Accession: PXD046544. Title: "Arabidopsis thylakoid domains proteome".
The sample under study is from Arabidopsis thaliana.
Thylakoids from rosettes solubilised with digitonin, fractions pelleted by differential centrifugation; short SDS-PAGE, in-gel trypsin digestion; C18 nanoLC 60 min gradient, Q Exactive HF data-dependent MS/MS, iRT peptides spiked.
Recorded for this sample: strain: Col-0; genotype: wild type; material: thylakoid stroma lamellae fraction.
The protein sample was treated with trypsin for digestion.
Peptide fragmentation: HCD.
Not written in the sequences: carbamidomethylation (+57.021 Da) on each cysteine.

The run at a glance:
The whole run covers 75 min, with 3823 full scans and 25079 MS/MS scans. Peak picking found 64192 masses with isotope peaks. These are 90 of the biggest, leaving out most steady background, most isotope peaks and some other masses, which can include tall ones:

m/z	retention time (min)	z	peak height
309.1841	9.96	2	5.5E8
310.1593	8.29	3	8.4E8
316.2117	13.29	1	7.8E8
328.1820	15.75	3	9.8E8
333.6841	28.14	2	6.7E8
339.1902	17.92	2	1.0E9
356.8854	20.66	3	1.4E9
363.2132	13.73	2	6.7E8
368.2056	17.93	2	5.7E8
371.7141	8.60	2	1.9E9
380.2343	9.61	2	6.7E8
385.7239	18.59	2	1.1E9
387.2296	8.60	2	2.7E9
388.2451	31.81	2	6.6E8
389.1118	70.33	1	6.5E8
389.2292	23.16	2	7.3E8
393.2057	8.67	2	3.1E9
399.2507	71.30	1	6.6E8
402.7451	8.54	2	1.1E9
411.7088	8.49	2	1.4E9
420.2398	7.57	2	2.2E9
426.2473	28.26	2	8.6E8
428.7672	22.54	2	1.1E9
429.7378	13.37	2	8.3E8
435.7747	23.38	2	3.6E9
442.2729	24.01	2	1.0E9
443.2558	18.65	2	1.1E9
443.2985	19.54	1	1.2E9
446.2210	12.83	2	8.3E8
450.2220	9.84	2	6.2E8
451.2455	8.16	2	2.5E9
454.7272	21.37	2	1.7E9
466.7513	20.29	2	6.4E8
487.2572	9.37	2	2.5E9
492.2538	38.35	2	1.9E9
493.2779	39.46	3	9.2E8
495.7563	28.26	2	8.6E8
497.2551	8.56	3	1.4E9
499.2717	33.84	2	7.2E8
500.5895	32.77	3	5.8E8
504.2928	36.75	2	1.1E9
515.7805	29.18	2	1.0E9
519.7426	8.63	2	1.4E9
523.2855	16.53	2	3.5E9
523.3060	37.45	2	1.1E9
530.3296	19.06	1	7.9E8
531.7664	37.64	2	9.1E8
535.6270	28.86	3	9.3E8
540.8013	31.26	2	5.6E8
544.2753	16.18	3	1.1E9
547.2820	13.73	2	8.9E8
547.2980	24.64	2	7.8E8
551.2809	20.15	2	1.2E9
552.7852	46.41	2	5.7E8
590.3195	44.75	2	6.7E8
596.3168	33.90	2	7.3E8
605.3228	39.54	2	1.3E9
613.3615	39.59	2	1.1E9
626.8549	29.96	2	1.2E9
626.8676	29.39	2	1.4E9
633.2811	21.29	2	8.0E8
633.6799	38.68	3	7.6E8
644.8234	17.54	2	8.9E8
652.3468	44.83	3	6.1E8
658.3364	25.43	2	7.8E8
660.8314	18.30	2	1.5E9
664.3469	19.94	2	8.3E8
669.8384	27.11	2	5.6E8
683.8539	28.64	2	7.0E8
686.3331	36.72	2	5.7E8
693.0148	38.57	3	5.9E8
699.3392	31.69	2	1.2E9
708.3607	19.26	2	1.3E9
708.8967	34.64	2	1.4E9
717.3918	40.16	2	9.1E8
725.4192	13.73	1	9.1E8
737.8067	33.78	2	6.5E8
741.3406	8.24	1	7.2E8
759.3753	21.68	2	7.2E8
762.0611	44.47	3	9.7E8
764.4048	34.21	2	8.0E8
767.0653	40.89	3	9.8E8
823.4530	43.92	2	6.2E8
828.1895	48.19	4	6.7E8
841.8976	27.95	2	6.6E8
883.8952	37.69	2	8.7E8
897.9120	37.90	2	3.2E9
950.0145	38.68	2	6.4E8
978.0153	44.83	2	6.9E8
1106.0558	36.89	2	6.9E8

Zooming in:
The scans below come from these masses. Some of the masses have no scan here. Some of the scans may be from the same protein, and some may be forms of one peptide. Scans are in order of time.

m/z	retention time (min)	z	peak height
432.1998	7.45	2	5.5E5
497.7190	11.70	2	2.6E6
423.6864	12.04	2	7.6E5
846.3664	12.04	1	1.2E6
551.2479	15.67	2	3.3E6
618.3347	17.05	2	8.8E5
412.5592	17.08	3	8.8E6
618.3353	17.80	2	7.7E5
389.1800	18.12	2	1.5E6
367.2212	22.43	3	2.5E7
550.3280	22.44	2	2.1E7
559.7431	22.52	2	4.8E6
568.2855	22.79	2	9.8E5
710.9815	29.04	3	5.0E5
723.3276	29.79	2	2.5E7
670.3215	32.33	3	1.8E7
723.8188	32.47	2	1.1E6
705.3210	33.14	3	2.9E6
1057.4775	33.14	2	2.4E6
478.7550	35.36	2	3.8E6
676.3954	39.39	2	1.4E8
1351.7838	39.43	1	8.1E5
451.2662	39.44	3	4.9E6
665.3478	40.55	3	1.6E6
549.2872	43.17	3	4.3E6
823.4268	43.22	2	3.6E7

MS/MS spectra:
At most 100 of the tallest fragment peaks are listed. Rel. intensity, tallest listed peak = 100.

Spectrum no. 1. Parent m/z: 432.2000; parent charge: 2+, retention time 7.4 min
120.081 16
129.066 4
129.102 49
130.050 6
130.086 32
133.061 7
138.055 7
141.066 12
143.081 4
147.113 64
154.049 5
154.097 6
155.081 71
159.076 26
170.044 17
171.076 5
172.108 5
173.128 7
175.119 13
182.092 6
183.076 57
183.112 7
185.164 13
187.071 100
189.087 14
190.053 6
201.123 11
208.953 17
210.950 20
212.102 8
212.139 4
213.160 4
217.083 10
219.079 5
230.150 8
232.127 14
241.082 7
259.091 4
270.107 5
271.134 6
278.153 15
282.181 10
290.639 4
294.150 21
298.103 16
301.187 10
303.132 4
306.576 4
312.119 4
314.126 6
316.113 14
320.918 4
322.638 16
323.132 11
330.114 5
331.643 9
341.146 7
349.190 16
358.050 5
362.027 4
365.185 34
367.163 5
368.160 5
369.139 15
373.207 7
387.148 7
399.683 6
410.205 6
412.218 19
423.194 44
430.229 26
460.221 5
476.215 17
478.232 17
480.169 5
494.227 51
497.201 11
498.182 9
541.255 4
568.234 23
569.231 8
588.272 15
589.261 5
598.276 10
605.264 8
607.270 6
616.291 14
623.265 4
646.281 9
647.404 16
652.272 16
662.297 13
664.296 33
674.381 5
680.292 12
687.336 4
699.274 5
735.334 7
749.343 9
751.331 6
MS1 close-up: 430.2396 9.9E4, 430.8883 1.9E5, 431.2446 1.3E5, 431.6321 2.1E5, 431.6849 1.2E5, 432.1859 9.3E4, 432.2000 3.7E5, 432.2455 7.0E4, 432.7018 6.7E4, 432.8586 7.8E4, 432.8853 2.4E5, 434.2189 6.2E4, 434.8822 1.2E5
Possible sequences:
1. QAGEEAMK (confidence 99%)
Source protein: Calcium sensing receptor, chloroplastic (CAS, Q9FN48)
Fragment ions: y1 147.113 | b2-NH3 183.076 | y1-H2O 129.102 | prec-H2O++ 423.194 | y6 664.296 | y1-NH3 130.086 | b6-H2O 568.234 | y4 478.232 | int(GEE-H2O) 298.103 | y3 349.190 | y2 278.153 | b4-NH3 369.139 | int(GEE) 316.113 | b5-H2O 497.201 | b5-NH3 498.182 | y6-H2O 646.281 | int(AGEE) 387.148 | y7 735.334 | y5 607.270 | b2-H2O 182.092 | y4-H2O 460.221 | y5-H2O 589.261 | b7-H2O 699.274 | b4-H2O 368.160 | a2 172.108

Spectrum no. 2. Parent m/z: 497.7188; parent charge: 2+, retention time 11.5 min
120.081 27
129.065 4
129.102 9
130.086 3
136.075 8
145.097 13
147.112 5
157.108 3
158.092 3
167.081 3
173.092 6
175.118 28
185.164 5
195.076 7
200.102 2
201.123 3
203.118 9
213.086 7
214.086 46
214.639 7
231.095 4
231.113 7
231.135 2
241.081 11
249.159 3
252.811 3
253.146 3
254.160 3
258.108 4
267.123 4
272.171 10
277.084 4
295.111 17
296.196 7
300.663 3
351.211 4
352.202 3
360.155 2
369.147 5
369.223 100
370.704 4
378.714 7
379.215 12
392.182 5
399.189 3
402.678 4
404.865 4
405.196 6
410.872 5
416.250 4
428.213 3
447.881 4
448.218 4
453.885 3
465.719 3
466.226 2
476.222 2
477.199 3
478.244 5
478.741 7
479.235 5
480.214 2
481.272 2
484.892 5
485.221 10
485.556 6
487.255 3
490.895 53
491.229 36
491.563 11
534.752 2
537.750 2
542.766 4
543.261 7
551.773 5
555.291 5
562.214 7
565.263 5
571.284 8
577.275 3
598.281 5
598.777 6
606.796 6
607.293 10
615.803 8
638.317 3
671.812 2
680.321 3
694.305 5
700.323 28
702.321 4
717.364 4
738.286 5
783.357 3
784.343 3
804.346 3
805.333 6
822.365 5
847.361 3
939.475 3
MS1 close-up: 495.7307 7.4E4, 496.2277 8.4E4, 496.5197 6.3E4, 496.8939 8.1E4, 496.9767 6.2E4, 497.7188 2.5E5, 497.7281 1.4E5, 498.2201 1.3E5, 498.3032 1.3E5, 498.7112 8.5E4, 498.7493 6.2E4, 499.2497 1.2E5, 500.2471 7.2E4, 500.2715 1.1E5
Possible sequences:
1. FM[+15.9949]ESDPPR (confidence 99%)
Source protein: Probable plastid-lipid-associated protein 3, chloroplastic (PAP3, O82291)
Fragment ions: y3 369.223 | y1 175.118 | y6 700.323 | immonium F 120.081 | b2 295.111 | y2 272.171 | y5 571.284 | b5-CH4SO 562.214 | b2-CH4SO 231.113 | y3-H2O 351.211 | y7 847.361 | prec-CH4SO++ 465.719 | y1-NH3 158.092 | y1-H2O 157.108 | y7-CH4SO 783.357 | y3-NH3 352.202 | y2-H2O 254.160 | b3-CH4SO 360.155

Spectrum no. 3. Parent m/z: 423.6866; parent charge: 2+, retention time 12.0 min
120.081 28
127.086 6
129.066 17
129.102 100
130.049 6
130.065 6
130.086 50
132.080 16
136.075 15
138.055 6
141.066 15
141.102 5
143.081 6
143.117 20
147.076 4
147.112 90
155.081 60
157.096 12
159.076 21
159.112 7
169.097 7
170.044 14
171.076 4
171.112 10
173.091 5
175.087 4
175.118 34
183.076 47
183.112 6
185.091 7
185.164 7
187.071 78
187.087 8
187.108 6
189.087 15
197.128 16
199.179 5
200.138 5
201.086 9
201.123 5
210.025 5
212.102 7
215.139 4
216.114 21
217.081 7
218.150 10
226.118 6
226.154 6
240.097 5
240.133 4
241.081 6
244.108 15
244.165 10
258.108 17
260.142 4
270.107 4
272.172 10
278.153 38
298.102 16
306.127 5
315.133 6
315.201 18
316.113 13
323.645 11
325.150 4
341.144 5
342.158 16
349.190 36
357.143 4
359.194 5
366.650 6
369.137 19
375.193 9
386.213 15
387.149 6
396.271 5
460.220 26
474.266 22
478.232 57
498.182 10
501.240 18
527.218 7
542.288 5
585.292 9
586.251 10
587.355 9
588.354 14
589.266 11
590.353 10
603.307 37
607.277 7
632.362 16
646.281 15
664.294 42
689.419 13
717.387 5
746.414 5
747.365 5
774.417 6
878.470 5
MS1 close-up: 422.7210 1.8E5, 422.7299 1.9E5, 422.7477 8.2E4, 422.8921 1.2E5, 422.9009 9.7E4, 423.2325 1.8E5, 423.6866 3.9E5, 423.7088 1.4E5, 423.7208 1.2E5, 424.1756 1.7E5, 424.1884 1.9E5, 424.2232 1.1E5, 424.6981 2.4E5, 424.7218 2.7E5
Against scan 1, the neutral mass is about 17.03 Da lighter. Recurring here: that scan's y1, y2, y3, y4, y5 and y6.
Possible sequences:
1. [-17.0265]-QAGEEAMK (confidence 99%)
Source protein: Calcium sensing receptor, chloroplastic (CAS, Q9FN48)
Fragment ions: y1-H2O 129.102 | y1 147.112 | a2 155.081 | y4 478.232 | y1-NH3 130.086 | b2 183.076 | y6 664.294 | y2 278.153 | y3 349.190 | y4-H2O 460.220 | b4 369.137 | int(AGE) 258.108 | int(GEE-H2O) 298.102 | y6-H2O 646.281 | int(GEE) 316.113 | y5-H2O 589.266 | y6-H2O++ 323.645 | b5 498.182 | y5 607.277 | a3 212.102 | int(AGEE) 387.149 | b3 240.097 | a4 341.144 | y2-H2O 260.142

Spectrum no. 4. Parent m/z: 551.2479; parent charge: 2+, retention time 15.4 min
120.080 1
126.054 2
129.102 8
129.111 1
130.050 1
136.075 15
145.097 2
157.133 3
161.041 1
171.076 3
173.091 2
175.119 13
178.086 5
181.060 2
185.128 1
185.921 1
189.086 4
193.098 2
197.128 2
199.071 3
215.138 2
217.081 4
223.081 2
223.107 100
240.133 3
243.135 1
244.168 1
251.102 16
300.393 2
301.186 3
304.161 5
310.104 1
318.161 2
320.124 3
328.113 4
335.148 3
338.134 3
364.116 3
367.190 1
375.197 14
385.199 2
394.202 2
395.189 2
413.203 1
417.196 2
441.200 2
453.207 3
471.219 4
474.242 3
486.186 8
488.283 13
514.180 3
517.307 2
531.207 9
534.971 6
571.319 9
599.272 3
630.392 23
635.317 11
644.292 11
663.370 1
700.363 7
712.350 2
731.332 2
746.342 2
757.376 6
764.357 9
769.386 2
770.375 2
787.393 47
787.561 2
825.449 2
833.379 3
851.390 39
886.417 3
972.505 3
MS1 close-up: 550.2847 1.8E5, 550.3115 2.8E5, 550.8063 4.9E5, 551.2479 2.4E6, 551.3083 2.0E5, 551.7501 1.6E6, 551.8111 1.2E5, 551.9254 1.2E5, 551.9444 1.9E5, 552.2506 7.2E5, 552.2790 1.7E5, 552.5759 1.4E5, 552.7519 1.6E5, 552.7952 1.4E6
Possible sequences:
1. SYSEM[+15.9949]IAER (confidence 99%)
Source protein: DUF6737 domain-containing protein (C24_LOCUS16941, A0A5S9XPA5)
Fragment ions: a2 223.107 | y7-CH4SO 787.393 | y7 851.390 | b2 251.102 | immonium Y 136.075 | y3 375.197 | y4 488.283 | y1 175.119 | y5 635.317 | y5-CH4SO 571.319 | y6 764.357 | y6-CH4SO 700.363 | y2 304.161 | int(SE) 217.081 | int(SE-CO) 189.086 | int(IA-CO) 157.133 | int(SE-H2O) 199.071 | b3-H2O 320.124 | b3 338.134 | int(SEM[+15.9949]) 364.116 | y7-H2O 833.379 | y6-H2O 746.342 | y5++ 318.161 | y7-H2O++ 417.196 | int(IA) 185.128

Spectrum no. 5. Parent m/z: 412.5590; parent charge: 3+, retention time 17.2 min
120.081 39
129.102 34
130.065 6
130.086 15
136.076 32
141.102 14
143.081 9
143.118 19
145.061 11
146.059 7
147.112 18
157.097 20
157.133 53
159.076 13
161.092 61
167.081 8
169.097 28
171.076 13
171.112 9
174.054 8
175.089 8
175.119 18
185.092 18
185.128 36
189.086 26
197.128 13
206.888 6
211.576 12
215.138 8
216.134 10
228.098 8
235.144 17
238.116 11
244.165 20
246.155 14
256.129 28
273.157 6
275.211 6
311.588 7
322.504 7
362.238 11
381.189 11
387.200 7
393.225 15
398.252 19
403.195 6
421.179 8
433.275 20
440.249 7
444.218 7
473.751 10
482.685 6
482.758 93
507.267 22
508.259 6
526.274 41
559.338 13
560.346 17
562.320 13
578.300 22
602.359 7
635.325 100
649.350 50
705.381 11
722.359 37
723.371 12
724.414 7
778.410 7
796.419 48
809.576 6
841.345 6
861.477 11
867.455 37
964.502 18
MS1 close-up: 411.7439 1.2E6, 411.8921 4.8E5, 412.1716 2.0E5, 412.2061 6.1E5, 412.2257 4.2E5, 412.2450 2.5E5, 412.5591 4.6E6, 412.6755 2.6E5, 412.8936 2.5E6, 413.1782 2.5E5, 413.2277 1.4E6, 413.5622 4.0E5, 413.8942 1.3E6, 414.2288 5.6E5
Possible sequences:
1. LASPAFSEASKK (confidence 99%)
Source protein: Calcium sensing receptor, chloroplastic (CAS, Q9FN48)
Fragment ions: y9++ 482.758 | a2 157.133 | y6 649.350 | y7 796.419 | y10++ 526.274 | immonium F 120.081 | y8 867.455 | b2 185.128 | y1-H2O 129.102 | int(ASP) 256.129 | a3 244.165 | y4 433.275 | y9 964.502 | y1 147.112 | y1-NH3 130.086 | y5 562.320 | y3 362.238 | int(ASP-H2O) 238.116 | y9-H2O++ 473.751 | b5 440.249 | y7-H2O 778.410 | y2 275.211 | int(SPAF) 403.195

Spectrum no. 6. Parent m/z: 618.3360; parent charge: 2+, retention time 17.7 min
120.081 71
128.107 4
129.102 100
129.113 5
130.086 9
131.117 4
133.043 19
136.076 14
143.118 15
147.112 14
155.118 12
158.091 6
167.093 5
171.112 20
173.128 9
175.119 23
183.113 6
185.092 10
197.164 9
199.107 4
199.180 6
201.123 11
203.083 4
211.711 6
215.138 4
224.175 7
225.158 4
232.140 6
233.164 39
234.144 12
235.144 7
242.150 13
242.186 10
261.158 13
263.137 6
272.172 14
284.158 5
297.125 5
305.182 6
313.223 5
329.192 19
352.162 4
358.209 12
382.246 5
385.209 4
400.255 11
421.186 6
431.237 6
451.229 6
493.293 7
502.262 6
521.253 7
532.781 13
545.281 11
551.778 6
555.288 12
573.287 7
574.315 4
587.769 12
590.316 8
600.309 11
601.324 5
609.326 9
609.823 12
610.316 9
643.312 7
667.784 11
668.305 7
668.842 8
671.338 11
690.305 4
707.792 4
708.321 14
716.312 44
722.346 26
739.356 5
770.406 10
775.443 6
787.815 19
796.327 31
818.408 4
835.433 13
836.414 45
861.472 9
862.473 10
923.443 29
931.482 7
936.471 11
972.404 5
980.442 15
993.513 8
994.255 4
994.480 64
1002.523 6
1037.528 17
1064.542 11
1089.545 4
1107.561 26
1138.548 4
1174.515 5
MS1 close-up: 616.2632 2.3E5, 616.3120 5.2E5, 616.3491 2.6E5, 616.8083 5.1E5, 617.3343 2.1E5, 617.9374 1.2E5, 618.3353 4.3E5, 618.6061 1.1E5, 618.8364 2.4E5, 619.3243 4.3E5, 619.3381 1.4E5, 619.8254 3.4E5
Possible sequences:
1. KLASPAFSEASK (confidence 99%)
Source protein: Calcium sensing receptor, chloroplastic (CAS, Q9FN48)
Fragment ions: y1-H2O 129.102 | immonium F 120.081 | y10 994.480 | y8 836.414 | y9 923.443 | y11 1107.561 | y1 147.112 | prec-NH3++ 609.823 | y2 234.144 | b7++ 358.209 | b11++ 545.281 | b4 400.255 | b2 242.186 | y1-NH3 130.086 | prec-H2O++ 609.326 | y5 521.253 | b2-H2O 224.175 | b9 931.482 | y3 305.182 | b10 1002.523 | b3 313.223 | y7 739.356 | b4-H2O 382.246 | b2-NH3 225.158 | y8-H2O 818.408 | b11 1089.545

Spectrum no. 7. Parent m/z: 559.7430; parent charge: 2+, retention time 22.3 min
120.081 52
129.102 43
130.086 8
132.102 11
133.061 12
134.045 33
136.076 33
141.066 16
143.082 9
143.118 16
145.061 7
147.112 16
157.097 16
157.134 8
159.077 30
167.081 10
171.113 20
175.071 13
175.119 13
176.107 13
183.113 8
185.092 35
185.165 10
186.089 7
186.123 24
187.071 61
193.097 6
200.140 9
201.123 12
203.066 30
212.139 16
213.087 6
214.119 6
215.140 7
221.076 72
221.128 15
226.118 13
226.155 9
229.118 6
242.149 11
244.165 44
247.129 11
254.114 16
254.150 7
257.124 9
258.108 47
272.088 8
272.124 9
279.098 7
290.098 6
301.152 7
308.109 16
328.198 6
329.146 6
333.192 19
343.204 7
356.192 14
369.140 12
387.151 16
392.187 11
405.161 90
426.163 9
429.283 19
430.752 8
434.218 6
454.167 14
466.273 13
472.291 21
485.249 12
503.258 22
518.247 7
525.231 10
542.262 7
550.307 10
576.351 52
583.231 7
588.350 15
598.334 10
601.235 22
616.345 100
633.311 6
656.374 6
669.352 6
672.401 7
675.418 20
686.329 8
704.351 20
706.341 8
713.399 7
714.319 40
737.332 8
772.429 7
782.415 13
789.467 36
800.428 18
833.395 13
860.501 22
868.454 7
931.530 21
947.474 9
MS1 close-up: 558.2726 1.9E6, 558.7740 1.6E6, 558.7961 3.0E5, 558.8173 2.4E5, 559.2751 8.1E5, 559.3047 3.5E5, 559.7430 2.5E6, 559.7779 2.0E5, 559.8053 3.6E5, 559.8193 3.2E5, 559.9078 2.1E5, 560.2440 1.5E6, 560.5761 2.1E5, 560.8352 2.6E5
Possible sequences:
1. SGT[+79.9663]KFLPSSD (confidence 98%)
Source protein: Calcium sensing receptor, chloroplastic (CAS, Q9FN48)
Fragment ions: b6-H3PO4 616.345 | y4 405.161 | y2 221.076 | immonium F 120.081 | b6 714.319 | y1 134.045 | y2-H2O 203.066 | b5-H3PO4 503.258 | b5 601.235 | b8-H3PO4 800.428 | int(PSS-H2O) 254.114 | y4-H2O 387.151 | y3 308.109 | b4-H3PO4 356.192 | b4 454.167 | int(PSS) 272.124 | a6 686.329 | b7-H3PO4 713.399 | b2 145.061 | b5-H2O 583.231 | y5 518.247 | y3-H2O 290.098

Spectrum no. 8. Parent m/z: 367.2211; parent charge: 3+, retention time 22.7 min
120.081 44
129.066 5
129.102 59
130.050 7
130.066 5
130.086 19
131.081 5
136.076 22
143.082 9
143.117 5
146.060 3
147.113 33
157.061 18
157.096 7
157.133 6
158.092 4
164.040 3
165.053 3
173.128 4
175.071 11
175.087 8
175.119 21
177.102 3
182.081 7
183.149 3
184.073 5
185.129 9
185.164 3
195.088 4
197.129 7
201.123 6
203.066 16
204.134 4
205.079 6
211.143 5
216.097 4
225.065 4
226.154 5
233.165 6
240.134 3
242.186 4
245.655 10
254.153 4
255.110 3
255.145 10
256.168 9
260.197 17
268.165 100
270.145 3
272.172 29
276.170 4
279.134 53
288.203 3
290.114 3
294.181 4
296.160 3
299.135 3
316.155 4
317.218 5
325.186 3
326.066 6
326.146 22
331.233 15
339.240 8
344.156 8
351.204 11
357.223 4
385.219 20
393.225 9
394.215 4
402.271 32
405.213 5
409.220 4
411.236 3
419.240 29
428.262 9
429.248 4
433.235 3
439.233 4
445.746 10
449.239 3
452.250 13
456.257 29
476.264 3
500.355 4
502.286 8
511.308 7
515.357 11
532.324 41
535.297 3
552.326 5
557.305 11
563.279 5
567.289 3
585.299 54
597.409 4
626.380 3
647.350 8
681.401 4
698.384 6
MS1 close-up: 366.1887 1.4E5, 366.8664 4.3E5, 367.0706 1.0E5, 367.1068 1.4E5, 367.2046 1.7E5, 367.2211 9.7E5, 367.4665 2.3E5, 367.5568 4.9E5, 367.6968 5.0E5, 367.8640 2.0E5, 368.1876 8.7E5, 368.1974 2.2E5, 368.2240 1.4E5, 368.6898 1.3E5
Possible sequences:
1. RVEAEIAALK (confidence 99%)
Source protein: Calcium sensing receptor, chloroplastic (CAS, Q9FN48)
Fragment ions: y1-H2O 129.102 | b5 585.299 | b2-NH3++ 120.081 | y1 147.113 | y4 402.271 | b4 456.257 | b3 385.219 | y1-NH3 130.086 | y2 260.197 | y3 331.233 | a5 557.305 | y5 515.357 | int(IAA) 256.168 | a4 428.262 | b6 698.384 | y2-H2O 242.186 | b4-NH3 439.233 | a3 357.223 | b5-H2O 567.289

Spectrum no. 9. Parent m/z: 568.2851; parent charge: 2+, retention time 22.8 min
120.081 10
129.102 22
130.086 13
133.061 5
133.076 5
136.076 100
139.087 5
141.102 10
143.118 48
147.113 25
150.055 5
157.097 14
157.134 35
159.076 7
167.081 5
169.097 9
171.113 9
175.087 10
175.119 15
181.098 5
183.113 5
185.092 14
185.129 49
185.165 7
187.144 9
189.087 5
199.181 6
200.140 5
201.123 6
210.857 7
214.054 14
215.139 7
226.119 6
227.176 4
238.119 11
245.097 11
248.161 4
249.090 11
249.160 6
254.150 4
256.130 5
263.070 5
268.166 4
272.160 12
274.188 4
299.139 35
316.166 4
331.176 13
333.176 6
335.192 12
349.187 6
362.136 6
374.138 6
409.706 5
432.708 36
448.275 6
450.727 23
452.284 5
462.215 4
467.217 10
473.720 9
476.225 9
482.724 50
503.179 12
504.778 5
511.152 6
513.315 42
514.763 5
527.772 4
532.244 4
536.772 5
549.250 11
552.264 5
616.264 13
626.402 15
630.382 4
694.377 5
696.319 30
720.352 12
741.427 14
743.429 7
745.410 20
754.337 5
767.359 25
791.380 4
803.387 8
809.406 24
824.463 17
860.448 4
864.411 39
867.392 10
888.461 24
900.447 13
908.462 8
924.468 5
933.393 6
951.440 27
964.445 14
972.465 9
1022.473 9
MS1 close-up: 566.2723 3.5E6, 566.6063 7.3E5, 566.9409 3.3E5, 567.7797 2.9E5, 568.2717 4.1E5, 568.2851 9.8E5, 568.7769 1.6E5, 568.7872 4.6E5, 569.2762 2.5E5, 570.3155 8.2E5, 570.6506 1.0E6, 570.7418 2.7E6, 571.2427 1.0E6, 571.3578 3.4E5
Compared with scan 5, the neutral mass is about 100.10 Da lighter. The peaks in common include scan 5's b2 and y1. Shifted by that mass: scan 5's y4 to 333.176 (y3 here), y5 to 462.215 (y4 here), y6 to 549.250 (y5 here), y7 to 696.319 (y6 here), y8 to 767.359 (y7 here).
Possible sequences:
1. LASPAFSEAS[+27.9949]K (confidence 85%)
Source protein: Calcium sensing receptor, chloroplastic (CAS, Q9FN48)
Fragment ions: b2 185.129 | y8 864.411 | y8++ 432.708 | a2 157.134 | y6 696.319 | y9 951.440 | y1 147.113 | y7 767.359 | y1-H2O 129.102 | y1-NH3 130.086 | b3 272.160 | int(ASP-H2O) 238.119 | y5 549.250 | immonium F 120.081 | y9-H2O++ 467.217 | y10 1022.473 | y9++ 476.225 | b8 803.387 | y3 333.176 | int(ASP) 256.130 | b3-H2O 254.150 | int(PAF) 316.166 | y4 462.215

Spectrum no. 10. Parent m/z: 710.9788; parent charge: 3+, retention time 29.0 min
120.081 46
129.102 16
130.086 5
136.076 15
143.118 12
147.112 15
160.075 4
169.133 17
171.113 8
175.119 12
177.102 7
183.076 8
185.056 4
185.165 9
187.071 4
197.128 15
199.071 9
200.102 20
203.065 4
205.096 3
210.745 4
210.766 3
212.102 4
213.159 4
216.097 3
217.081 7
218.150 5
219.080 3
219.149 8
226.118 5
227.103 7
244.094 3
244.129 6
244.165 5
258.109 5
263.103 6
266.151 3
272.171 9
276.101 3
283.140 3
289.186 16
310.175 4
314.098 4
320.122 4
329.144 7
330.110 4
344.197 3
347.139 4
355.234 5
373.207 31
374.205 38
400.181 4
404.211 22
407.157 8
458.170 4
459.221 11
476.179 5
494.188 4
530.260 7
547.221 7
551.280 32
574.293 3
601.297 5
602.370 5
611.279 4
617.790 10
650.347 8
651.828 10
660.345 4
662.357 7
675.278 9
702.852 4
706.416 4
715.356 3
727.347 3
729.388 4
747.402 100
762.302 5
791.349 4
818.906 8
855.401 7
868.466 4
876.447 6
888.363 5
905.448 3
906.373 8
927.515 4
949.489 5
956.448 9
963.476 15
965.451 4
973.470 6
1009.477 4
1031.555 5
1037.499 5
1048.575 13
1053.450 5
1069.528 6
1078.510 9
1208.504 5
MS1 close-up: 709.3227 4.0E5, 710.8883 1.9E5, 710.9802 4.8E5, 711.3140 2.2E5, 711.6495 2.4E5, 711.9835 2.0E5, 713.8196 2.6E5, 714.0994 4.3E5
Possible sequences:
1. AQEAM[+15.9949]QSSGFDSEPVFN[+0.9840]AAK (confidence 99%)
Source protein: Calcium sensing receptor, chloroplastic (CAS, Q9FN48)
Fragment ions: y7 747.402 | immonium F 120.081 | y7++ 374.205 | y5 551.280 | y4 404.211 | b2 200.102 | int(PV-CO) 169.133 | y1-H2O 129.102 | y3 289.186 | int(PV) 197.128 | y9 963.476 | y1 147.112 | int(PVFN[+0.9840]) 459.221 | y10 1078.510 | int(SE-H2O) 199.071 | b6 675.278 | y6 650.347 | int(SGFD) 407.157 | b9 906.373 | b2-NH3 183.076 | int(GF-CO) 177.102 | int(SE) 217.081 | b5 547.221 | b3 329.144 | int(PVFN[+0.9840]A) 530.260 | int(EP) 227.103 | y8 876.447 | int(FD) 263.103 | y2 218.150 | int(QEAM[+15.9949]) 476.179 | int(PVFN[+0.9840]AA) 601.297 | y1-NH3 130.086 | b9-H2O 888.363 | int(QE) 258.109 | b7 762.302 | int(N[+0.9840]A) 187.071 | int(AM[+15.9949]Q) 347.139 | b4 400.181 | int(GFD) 320.122 | int(DS) 203.065 | b6-CH4SO 611.279 | int(DS-H2O) 185.056 | int(GF) 205.096 | int(AM[+15.9949]) 219.080 | int(M[+15.9949]Q) 276.101 | int(PVF) 344.197 | int(QS) 216.097

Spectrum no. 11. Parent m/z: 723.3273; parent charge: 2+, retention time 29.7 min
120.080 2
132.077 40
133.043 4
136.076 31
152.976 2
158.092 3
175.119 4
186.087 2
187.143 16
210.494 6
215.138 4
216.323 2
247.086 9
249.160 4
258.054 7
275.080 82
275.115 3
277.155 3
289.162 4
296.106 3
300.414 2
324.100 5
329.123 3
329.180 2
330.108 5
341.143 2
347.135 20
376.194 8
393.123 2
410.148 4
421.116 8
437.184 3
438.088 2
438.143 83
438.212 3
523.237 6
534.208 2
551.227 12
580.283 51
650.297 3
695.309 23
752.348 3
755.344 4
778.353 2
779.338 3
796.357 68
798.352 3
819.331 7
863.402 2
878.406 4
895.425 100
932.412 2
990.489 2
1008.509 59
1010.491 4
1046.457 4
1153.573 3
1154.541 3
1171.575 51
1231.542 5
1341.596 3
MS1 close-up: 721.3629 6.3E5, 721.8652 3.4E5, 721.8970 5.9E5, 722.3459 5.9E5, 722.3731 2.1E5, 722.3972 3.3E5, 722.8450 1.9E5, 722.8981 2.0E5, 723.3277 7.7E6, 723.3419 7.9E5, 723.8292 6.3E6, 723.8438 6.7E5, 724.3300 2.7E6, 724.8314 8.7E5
Possible sequences:
1. NCYIVTDGFSGGR (confidence 99%)
Source protein: Calcium sensing receptor, chloroplastic (CAS, Q9FN48)
Fragment ions: y9 895.425 | b3 438.143 | b2 275.080 | y8 796.357 | y10 1008.509 | y11 1171.575 | y6 580.283 | immonium Y 136.076 | y7 695.309 | b4 551.227 | a2 247.086 | b3-NH3 421.116 | y4 376.194 | b2-NH3 258.054 | a4 523.237 | int(CY) 324.100 | a3 410.148 | y3 289.162 | y1 175.119 | immonium C(cam) 133.043 | int(YI-CO) 249.160 | y9-NH3 878.406 | int(CYI) 437.184 | int(YI) 277.155 | int(CY-CO) 296.106 | y1-NH3 158.092 | y11-NH3 1154.541 | y11-H2O 1153.573 | b5 650.297 | y8-NH3 779.338 | y8-H2O 778.353 | immonium F 120.080

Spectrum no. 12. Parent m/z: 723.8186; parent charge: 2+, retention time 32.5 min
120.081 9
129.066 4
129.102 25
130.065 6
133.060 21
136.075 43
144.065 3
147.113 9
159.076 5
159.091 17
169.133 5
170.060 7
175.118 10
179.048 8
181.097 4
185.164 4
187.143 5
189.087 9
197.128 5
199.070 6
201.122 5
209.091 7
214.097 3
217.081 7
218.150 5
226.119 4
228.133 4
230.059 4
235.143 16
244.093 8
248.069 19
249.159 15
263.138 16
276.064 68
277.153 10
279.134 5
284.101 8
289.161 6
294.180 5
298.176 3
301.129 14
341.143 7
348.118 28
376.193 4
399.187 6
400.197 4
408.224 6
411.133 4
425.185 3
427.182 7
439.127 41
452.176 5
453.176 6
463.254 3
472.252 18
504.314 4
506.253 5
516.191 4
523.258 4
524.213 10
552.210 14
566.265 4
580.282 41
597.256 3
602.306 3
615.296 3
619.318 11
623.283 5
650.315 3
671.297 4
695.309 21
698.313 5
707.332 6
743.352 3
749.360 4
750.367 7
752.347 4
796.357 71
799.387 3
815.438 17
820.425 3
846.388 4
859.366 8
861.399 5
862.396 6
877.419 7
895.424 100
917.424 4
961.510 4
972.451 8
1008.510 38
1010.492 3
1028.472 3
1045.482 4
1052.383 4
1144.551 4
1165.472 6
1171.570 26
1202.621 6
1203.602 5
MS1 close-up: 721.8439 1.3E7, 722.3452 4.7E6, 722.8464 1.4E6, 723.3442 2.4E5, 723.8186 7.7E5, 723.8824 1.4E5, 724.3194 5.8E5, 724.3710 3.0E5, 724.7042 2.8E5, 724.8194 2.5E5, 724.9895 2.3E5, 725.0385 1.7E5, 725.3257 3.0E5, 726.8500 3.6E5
Against scan 11, this peptide measures about 0.98 Da heavier. Recurring here: scan 11's y3, y4, y6, y7, y8, y9, y10 and y11. Shifted by that mass: that scan's b2 to 276.064, b3 to 439.127, b4 to 552.210.
Possible sequences:
1. N[+0.9840]CYIVTDGFSGGR (confidence 99%)
Source protein: Calcium sensing receptor, chloroplastic (CAS, Q9FN48)
Fragment ions: y9 895.424 | y8 796.357 | b2 276.064 | immonium Y 136.075 | b3 439.127 | y6 580.282 | y10 1008.510 | y11 1171.570 | y7 695.309 | a2 248.069 | int(YI-CO) 249.159 | b4 552.210 | a4 524.213 | y1 175.118 | int(YI) 277.153 | int(TD-CO) 189.087 | immonium F 120.081 | int(TD) 217.081 | y9-H2O 877.419 | int(TD-H2O) 199.070 | y3 289.161 | int(VT) 201.122 | y4 376.193 | a3 411.133 | y5 523.258

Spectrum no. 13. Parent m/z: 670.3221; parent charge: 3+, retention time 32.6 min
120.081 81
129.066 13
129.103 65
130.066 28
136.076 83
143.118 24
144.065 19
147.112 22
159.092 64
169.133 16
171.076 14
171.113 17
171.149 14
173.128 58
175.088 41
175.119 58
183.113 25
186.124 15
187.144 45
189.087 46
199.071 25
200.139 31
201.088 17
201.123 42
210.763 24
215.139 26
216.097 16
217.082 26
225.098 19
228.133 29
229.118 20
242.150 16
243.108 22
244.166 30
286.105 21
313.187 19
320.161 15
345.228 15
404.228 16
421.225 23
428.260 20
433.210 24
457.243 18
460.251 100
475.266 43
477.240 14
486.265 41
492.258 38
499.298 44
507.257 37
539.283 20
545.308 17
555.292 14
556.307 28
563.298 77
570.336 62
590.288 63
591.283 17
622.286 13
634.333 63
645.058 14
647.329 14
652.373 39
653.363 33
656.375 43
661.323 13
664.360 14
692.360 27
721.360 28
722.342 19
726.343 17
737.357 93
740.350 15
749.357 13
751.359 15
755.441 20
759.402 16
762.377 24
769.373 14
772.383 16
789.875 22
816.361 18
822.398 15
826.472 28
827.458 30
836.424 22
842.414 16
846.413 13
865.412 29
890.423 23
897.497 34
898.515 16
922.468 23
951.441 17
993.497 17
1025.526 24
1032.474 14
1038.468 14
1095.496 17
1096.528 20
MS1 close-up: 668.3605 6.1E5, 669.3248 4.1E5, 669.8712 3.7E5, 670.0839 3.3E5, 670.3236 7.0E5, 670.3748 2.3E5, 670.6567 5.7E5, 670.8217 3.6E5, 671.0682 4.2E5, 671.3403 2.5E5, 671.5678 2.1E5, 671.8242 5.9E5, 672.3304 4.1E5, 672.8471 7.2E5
Possible sequences:
1. TINQVQETGSS[+27.9949]VFDATQR (confidence 70%)
2. TINQVQETGS[+27.9949]SVFDATQR (confidence 15%)
Localization is not certain.
Source protein: Calcium sensing receptor, chloroplastic (CAS, Q9FN48)
Fragment ions, assuming the first: y6 737.357 | immonium F 120.081 | y5 590.288 | y1 175.119 | a2 187.144 | y4 475.266 | b5 556.307 | b2 215.139 | y7 836.424 | b5-NH3 539.283 | b4 457.243 | y8 951.441 | y10 1095.496 | y3 404.228 | y9 1038.468

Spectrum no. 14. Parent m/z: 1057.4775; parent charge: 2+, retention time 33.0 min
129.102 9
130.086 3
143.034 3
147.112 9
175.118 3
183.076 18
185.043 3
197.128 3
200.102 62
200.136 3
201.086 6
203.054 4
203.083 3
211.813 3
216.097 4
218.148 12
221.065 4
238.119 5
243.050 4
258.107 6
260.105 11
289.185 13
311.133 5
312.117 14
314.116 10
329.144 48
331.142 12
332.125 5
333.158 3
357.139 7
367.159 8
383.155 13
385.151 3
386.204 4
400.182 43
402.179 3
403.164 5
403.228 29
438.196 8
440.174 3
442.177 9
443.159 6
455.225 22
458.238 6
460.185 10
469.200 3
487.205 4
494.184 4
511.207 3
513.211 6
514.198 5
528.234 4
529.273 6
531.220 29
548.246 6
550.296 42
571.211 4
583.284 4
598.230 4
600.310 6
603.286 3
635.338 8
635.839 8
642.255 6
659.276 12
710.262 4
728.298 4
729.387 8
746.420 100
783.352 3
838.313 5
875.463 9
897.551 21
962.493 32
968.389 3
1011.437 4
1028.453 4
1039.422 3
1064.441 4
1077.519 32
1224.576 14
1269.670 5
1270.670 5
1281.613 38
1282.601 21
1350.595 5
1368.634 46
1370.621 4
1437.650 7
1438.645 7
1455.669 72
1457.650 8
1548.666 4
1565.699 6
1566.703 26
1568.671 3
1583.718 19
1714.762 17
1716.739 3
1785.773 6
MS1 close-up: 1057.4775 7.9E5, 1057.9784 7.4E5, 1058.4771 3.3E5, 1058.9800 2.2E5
Against scan 10, the neutral mass is about 16.97 Da lighter. Recurring here: scan 10's b2, b3, b4, y1, y2 and y3.
Possible sequences:
1. AQEAMQSSGFDSEPVFNAAK (confidence 99%)
Source protein: Calcium sensing receptor, chloroplastic (CAS, Q9FN48)
Fragment ions: y7 746.420 | y14 1455.669 | b2 200.102 | b3 329.144 | y13 1368.634 | b4 400.182 | y5 550.296 | y12 1281.613 | y9 962.493 | y10 1077.519 | y4 403.228 | b5 531.220 | y15-NH3 1566.703 | y15 1583.718 | b2-NH3 183.076 | y16 1714.762 | y11 1224.576 | b3-NH3 312.117 | y3 289.185 | b4-NH3 383.155 | y2 218.148 | b6 659.276 | int(AMQ) 331.142 | int(MQ) 260.105 | int(EAM-H2O) 314.116 | int(QEAM) 460.185 | y1 147.112 | y8 875.463 | y1-H2O 129.102 | y7-NH3 729.387 | y14-NH3 1438.645 | y14-H2O 1437.650 | b5-H2O 513.211 | int(QE) 258.107 | y15-H2O 1565.699 | int(EA) 201.086 | int(PVFN) 458.238 | int(PVFNA) 529.273 | int(PVFNAA) 600.310 | b6-NH3 642.255 | int(EAM) 332.125 | b5-NH3 514.198 | b3-H2O 311.133 | y4-NH3 386.204 | b7-H2O 728.298 | int(QS) 216.097 | int(PV) 197.128 | y1-NH3 130.086 | int(AM) 203.083 | y15-H2O++ 783.352

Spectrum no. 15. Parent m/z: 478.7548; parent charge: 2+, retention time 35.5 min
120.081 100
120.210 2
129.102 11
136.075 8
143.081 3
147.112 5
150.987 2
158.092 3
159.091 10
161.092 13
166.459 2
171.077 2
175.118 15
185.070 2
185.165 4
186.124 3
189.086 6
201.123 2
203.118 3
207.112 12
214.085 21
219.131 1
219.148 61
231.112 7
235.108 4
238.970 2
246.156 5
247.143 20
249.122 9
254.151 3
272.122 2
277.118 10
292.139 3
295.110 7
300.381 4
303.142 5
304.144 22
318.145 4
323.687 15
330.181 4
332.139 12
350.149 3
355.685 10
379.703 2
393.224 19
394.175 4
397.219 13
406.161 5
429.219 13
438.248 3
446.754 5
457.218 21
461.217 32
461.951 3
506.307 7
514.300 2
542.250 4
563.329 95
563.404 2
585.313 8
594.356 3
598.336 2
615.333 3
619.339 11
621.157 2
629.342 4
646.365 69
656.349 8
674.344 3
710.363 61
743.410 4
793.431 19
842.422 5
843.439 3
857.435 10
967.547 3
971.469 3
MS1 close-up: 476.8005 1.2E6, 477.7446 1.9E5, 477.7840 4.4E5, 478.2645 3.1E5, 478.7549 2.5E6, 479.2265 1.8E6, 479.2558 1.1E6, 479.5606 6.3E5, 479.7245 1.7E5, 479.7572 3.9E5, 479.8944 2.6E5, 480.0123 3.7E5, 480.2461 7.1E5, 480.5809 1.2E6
Possible sequences:
1. VFM[+15.9949]GLFAR (confidence 99%)
Source protein: Beta-carotene isomerase D27-like C-terminal domain-containing protein (C24_LOCUS5358, A0A5S9WS17)
Fragment ions: immonium F 120.081 | y5 563.329 | y6-CH4SO 646.365 | a2 219.148 | y6 710.363 | b2 247.143 | y3 393.224 | y7-CH4SO 793.431 | y6-CH4SO++ 323.687 | y1 175.118 | y7-CH4SO++ 397.219 | y7++ 429.219 | y7 857.435 | y6++ 355.685 | y4 506.307 | int(FM[+15.9949]) 295.110 | y2 246.156 | prec-CH4SO++ 446.754 | int(M[+15.9949]GL) 318.145 | b3 394.175 | b3-CH4SO 330.181 | y1-NH3 158.092

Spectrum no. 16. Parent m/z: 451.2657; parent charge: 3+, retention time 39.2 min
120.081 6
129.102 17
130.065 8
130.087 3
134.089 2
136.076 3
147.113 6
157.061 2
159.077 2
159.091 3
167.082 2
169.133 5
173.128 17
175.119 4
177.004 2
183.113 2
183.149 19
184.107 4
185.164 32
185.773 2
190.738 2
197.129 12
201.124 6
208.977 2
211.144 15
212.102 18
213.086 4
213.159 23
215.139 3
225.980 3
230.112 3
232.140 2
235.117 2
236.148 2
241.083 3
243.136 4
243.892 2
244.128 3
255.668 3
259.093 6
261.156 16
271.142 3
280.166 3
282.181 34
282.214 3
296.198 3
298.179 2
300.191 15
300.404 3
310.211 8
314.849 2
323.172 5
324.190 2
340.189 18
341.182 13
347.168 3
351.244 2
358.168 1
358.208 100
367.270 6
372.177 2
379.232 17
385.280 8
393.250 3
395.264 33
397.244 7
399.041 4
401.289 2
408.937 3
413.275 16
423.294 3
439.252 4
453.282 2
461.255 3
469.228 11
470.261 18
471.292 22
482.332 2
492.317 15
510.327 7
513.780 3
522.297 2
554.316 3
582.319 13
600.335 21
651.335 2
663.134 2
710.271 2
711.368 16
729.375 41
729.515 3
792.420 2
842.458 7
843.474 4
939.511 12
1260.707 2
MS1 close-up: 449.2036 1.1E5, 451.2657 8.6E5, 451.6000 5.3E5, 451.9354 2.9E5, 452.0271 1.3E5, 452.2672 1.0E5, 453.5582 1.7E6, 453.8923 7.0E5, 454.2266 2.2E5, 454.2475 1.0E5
Possible sequences:
1. VISIPLEELPNK (confidence 99%)
Source protein: Calcium sensing receptor, chloroplastic (CAS, Q9FN48)
Fragment ions: y3 358.208 | y6 729.375 | b3-H2O 282.181 | b4-H2O 395.264 | a2 185.164 | b2 213.159 | y4 471.292 | y5 600.335 | int(IP-CO) 183.149 | int(PN) 212.102 | y8++ 470.261 | y1-H2O 129.102 | int(IS-CO) 173.128 | y2 261.156 | y6-H2O 711.368 | b4 413.275 | b5-H2O 492.317 | b3 300.191 | int(IP) 211.144 | y5-H2O 582.319 | y3-NH3 341.182 | y8 939.511 | int(PLEE) 469.228 | a4 385.280 | b5 510.327 | y7 842.458 | y1 147.113 | int(EE) 259.093 | int(IS) 201.124 | int(PN-CO) 184.107 | int(LE) 243.136 | int(LE-CO) 215.139 | int(EE-H2O) 241.083 | y1-NH3 130.087 | y2-NH3 244.128 | y8-H2O++ 461.255 | y4-H2O 453.282 | a5 482.332 | int(LEE) 372.177 | y4++ 236.148 | int(IS-H2O) 183.113

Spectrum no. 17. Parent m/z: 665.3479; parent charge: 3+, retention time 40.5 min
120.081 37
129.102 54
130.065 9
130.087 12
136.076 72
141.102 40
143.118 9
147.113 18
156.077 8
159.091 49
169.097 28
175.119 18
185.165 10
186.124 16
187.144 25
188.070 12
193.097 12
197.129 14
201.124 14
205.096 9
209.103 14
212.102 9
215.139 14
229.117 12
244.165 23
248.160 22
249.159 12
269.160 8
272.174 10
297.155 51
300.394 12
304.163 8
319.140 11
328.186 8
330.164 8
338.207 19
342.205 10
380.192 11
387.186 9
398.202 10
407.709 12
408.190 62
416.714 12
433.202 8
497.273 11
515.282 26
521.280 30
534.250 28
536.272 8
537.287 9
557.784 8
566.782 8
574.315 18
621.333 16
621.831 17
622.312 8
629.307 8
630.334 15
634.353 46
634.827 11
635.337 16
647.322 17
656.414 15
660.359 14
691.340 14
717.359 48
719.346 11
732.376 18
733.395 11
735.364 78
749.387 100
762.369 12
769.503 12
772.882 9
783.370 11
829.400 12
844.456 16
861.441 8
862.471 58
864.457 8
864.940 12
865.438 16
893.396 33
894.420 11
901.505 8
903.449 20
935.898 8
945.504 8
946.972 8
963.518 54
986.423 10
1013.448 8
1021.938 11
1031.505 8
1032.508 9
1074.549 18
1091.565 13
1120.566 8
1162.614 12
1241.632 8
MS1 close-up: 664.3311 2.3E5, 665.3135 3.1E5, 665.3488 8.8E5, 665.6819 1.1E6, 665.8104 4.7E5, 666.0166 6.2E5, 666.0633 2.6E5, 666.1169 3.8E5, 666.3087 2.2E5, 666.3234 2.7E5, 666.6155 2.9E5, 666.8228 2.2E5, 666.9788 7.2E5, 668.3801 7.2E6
Possible sequences:
1. GYKGDLTPAQTLDLLCTK (confidence 98%)
Source protein: Calcium sensing receptor, chloroplastic (CAS, Q9FN48)
Fragment ions: y6 749.387 | b7 735.364 | immonium Y 136.076 | y3 408.190 | y7 862.471 | y8 963.518 | y1-H2O 129.102 | int(PAQ) 297.155 | b7-H2O 717.359 | y5 634.353 | int(PA-CO) 141.102 | y4 521.280 | int(PA) 169.097 | int(LT-CO) 187.144 | y2 248.160 | b9 903.449 | y1 147.113 | y9-NH3 1074.549 | y11-NH3++ 621.831 | int(KG) 186.124 | b16-NH3++ 865.438 | y11-H2O++ 621.333 | y7-H2O 844.456 | y11++ 630.334 | int(LT) 215.139 | int(DL-CO) 201.124 | int(LT-H2O) 197.129 | y9 1091.565 | int(DL) 229.117 | b8-H2O++ 407.709 | b8++ 416.714 | y1-NH3 130.087 | b16-H2O++ 864.940 | y10 1162.614 | a2 193.097 | int(TPAQ) 398.202 | int(LDL) 342.205 | int(GDLT) 387.186 | b10 iso1 1032.508 | y9-H2O++ 537.287 | b10 1031.505 | y8-H2O 945.504 | int(DLT) 330.164 | b11-H2O++ 557.784 | b11++ 566.782

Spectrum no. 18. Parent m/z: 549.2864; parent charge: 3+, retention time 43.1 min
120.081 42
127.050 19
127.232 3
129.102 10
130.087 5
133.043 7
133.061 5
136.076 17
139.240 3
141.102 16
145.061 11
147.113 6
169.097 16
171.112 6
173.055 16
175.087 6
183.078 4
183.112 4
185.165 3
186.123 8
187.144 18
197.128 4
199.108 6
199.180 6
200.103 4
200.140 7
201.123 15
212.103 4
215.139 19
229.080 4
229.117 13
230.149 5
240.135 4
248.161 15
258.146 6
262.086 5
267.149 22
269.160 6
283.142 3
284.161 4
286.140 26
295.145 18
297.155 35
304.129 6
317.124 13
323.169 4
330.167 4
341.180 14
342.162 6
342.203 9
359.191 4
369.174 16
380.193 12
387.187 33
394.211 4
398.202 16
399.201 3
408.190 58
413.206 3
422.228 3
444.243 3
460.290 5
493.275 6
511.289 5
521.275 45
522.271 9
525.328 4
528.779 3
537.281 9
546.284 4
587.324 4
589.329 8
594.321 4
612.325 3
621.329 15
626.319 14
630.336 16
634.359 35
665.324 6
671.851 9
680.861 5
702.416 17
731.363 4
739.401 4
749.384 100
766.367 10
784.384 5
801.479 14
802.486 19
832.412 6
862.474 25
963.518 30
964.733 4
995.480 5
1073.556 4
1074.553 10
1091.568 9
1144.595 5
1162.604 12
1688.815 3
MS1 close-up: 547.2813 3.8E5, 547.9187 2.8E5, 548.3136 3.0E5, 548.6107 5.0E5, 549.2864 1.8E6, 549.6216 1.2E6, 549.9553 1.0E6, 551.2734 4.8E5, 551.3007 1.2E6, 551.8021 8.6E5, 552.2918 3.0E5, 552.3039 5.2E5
Compared with scan 17, this peptide measures about 348.18 Da lighter. Shared peaks include scan 17's y4, y5, y6, y7, y8, y9, y10 and y11++. Moved by the same mass: scan 17's b7 to 387.187 (b4 here).
Possible sequences:
1. GDLTPAQTLDLLCTK (confidence 99%)
Source protein: Calcium sensing receptor, chloroplastic (CAS, Q9FN48)
Fragment ions: y6 749.384 | y3 408.190 | y4 521.275 | y5 634.359 | int(PAQ) 297.155 | b4 387.187 | y8 963.518 | b3 286.140 | y7 862.474 | int(LT) 215.139 | int(LT-CO) 187.144 | int(PA-CO) 141.102 | int(PA) 169.097 | int(TPAQ) 398.202 | b2 173.055 | y11++ 630.336 | b4-H2O 369.174 | y11-H2O++ 621.329 | y2 248.161 | int(DL-CO) 201.123 | int(PAQTLD) 626.319 | int(DL) 229.117 | y10 1162.604 | a2 145.061 | y1-H2O 129.102 | b8-H2O 766.367 | y9-NH3 1074.553 | int(LDL) 342.203 | y12-H2O++ 671.851 | y9-H2O++ 537.281 | y9 1091.568 | immonium C(cam) 133.043 | y1 147.113 | b7-H2O 665.324 | int(TP) 199.108 | int(TP-CO) 171.112 | a3 258.146 | y12++ 680.861 | y2-H2O 230.149 | y10-H2O 1144.595 | y1-NH3 130.087 | int(PAQTL) 511.289 | b8 784.384 | int(CT) 262.086 | int(AQ) 200.103 | int(LT-H2O) 197.128 | y9-H2O 1073.556 | int(DLT) 330.167 | a4 359.191

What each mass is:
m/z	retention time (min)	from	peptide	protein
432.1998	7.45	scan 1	QAGEEAMK	CAS
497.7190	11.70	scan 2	FM[+15.9949]ESDPPR	PAP3
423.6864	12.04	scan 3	[-17.0265]-QAGEEAMK	CAS
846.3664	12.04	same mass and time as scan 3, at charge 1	[-17.0265]-QAGEEAMK	CAS
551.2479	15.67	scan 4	SYSEM[+15.9949]IAER	DUF6737 domain-containing protein (A0A5S9XPA5)
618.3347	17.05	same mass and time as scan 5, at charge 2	LASPAFSEASKK	CAS
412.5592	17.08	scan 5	LASPAFSEASKK	CAS
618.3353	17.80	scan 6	KLASPAFSEASK	CAS
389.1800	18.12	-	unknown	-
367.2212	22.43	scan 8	RVEAEIAALK	CAS
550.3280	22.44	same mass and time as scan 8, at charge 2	RVEAEIAALK	CAS
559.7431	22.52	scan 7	SGT[+79.9663]KFLPSSD	CAS
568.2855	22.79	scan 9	LASPAFSEAS[+27.9949]K	CAS
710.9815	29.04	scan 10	AQEAM[+15.9949]QSSGFDSEPVFN[+0.9840]AAK	CAS
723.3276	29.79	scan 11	NCYIVTDGFSGGR	CAS
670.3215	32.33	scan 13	TINQVQETGSS[+27.9949]VFDATQR (site uncertain)	CAS
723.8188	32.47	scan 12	N[+0.9840]CYIVTDGFSGGR	CAS
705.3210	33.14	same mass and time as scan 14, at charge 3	AQEAMQSSGFDSEPVFNAAK	CAS
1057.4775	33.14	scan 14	AQEAMQSSGFDSEPVFNAAK	CAS
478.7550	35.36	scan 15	VFM[+15.9949]GLFAR	Beta-carotene isomerase D27-like C-terminal domain-containing protein (A0A5S9WS17)
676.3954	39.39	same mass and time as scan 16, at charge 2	VISIPLEELPNK	CAS
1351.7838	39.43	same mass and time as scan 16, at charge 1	VISIPLEELPNK	CAS
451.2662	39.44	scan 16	VISIPLEELPNK	CAS
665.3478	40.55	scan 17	GYKGDLTPAQTLDLLCTK	CAS
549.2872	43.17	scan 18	GDLTPAQTLDLLCTK	CAS
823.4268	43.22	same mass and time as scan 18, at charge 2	GDLTPAQTLDLLCTK	CAS

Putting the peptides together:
- Scans 1, 3, 5, 6, 7, 8, 9, 10, 11, 12, 13, 14, 16, 17 and 18: 12 peptides of Calcium sensing receptor, chloroplastic (CAS, Q9FN48). These scans cover residues 76-93, 115-154, 216-233, 262-273, 283-292, 329-341 and 378-387 of its 387 residues.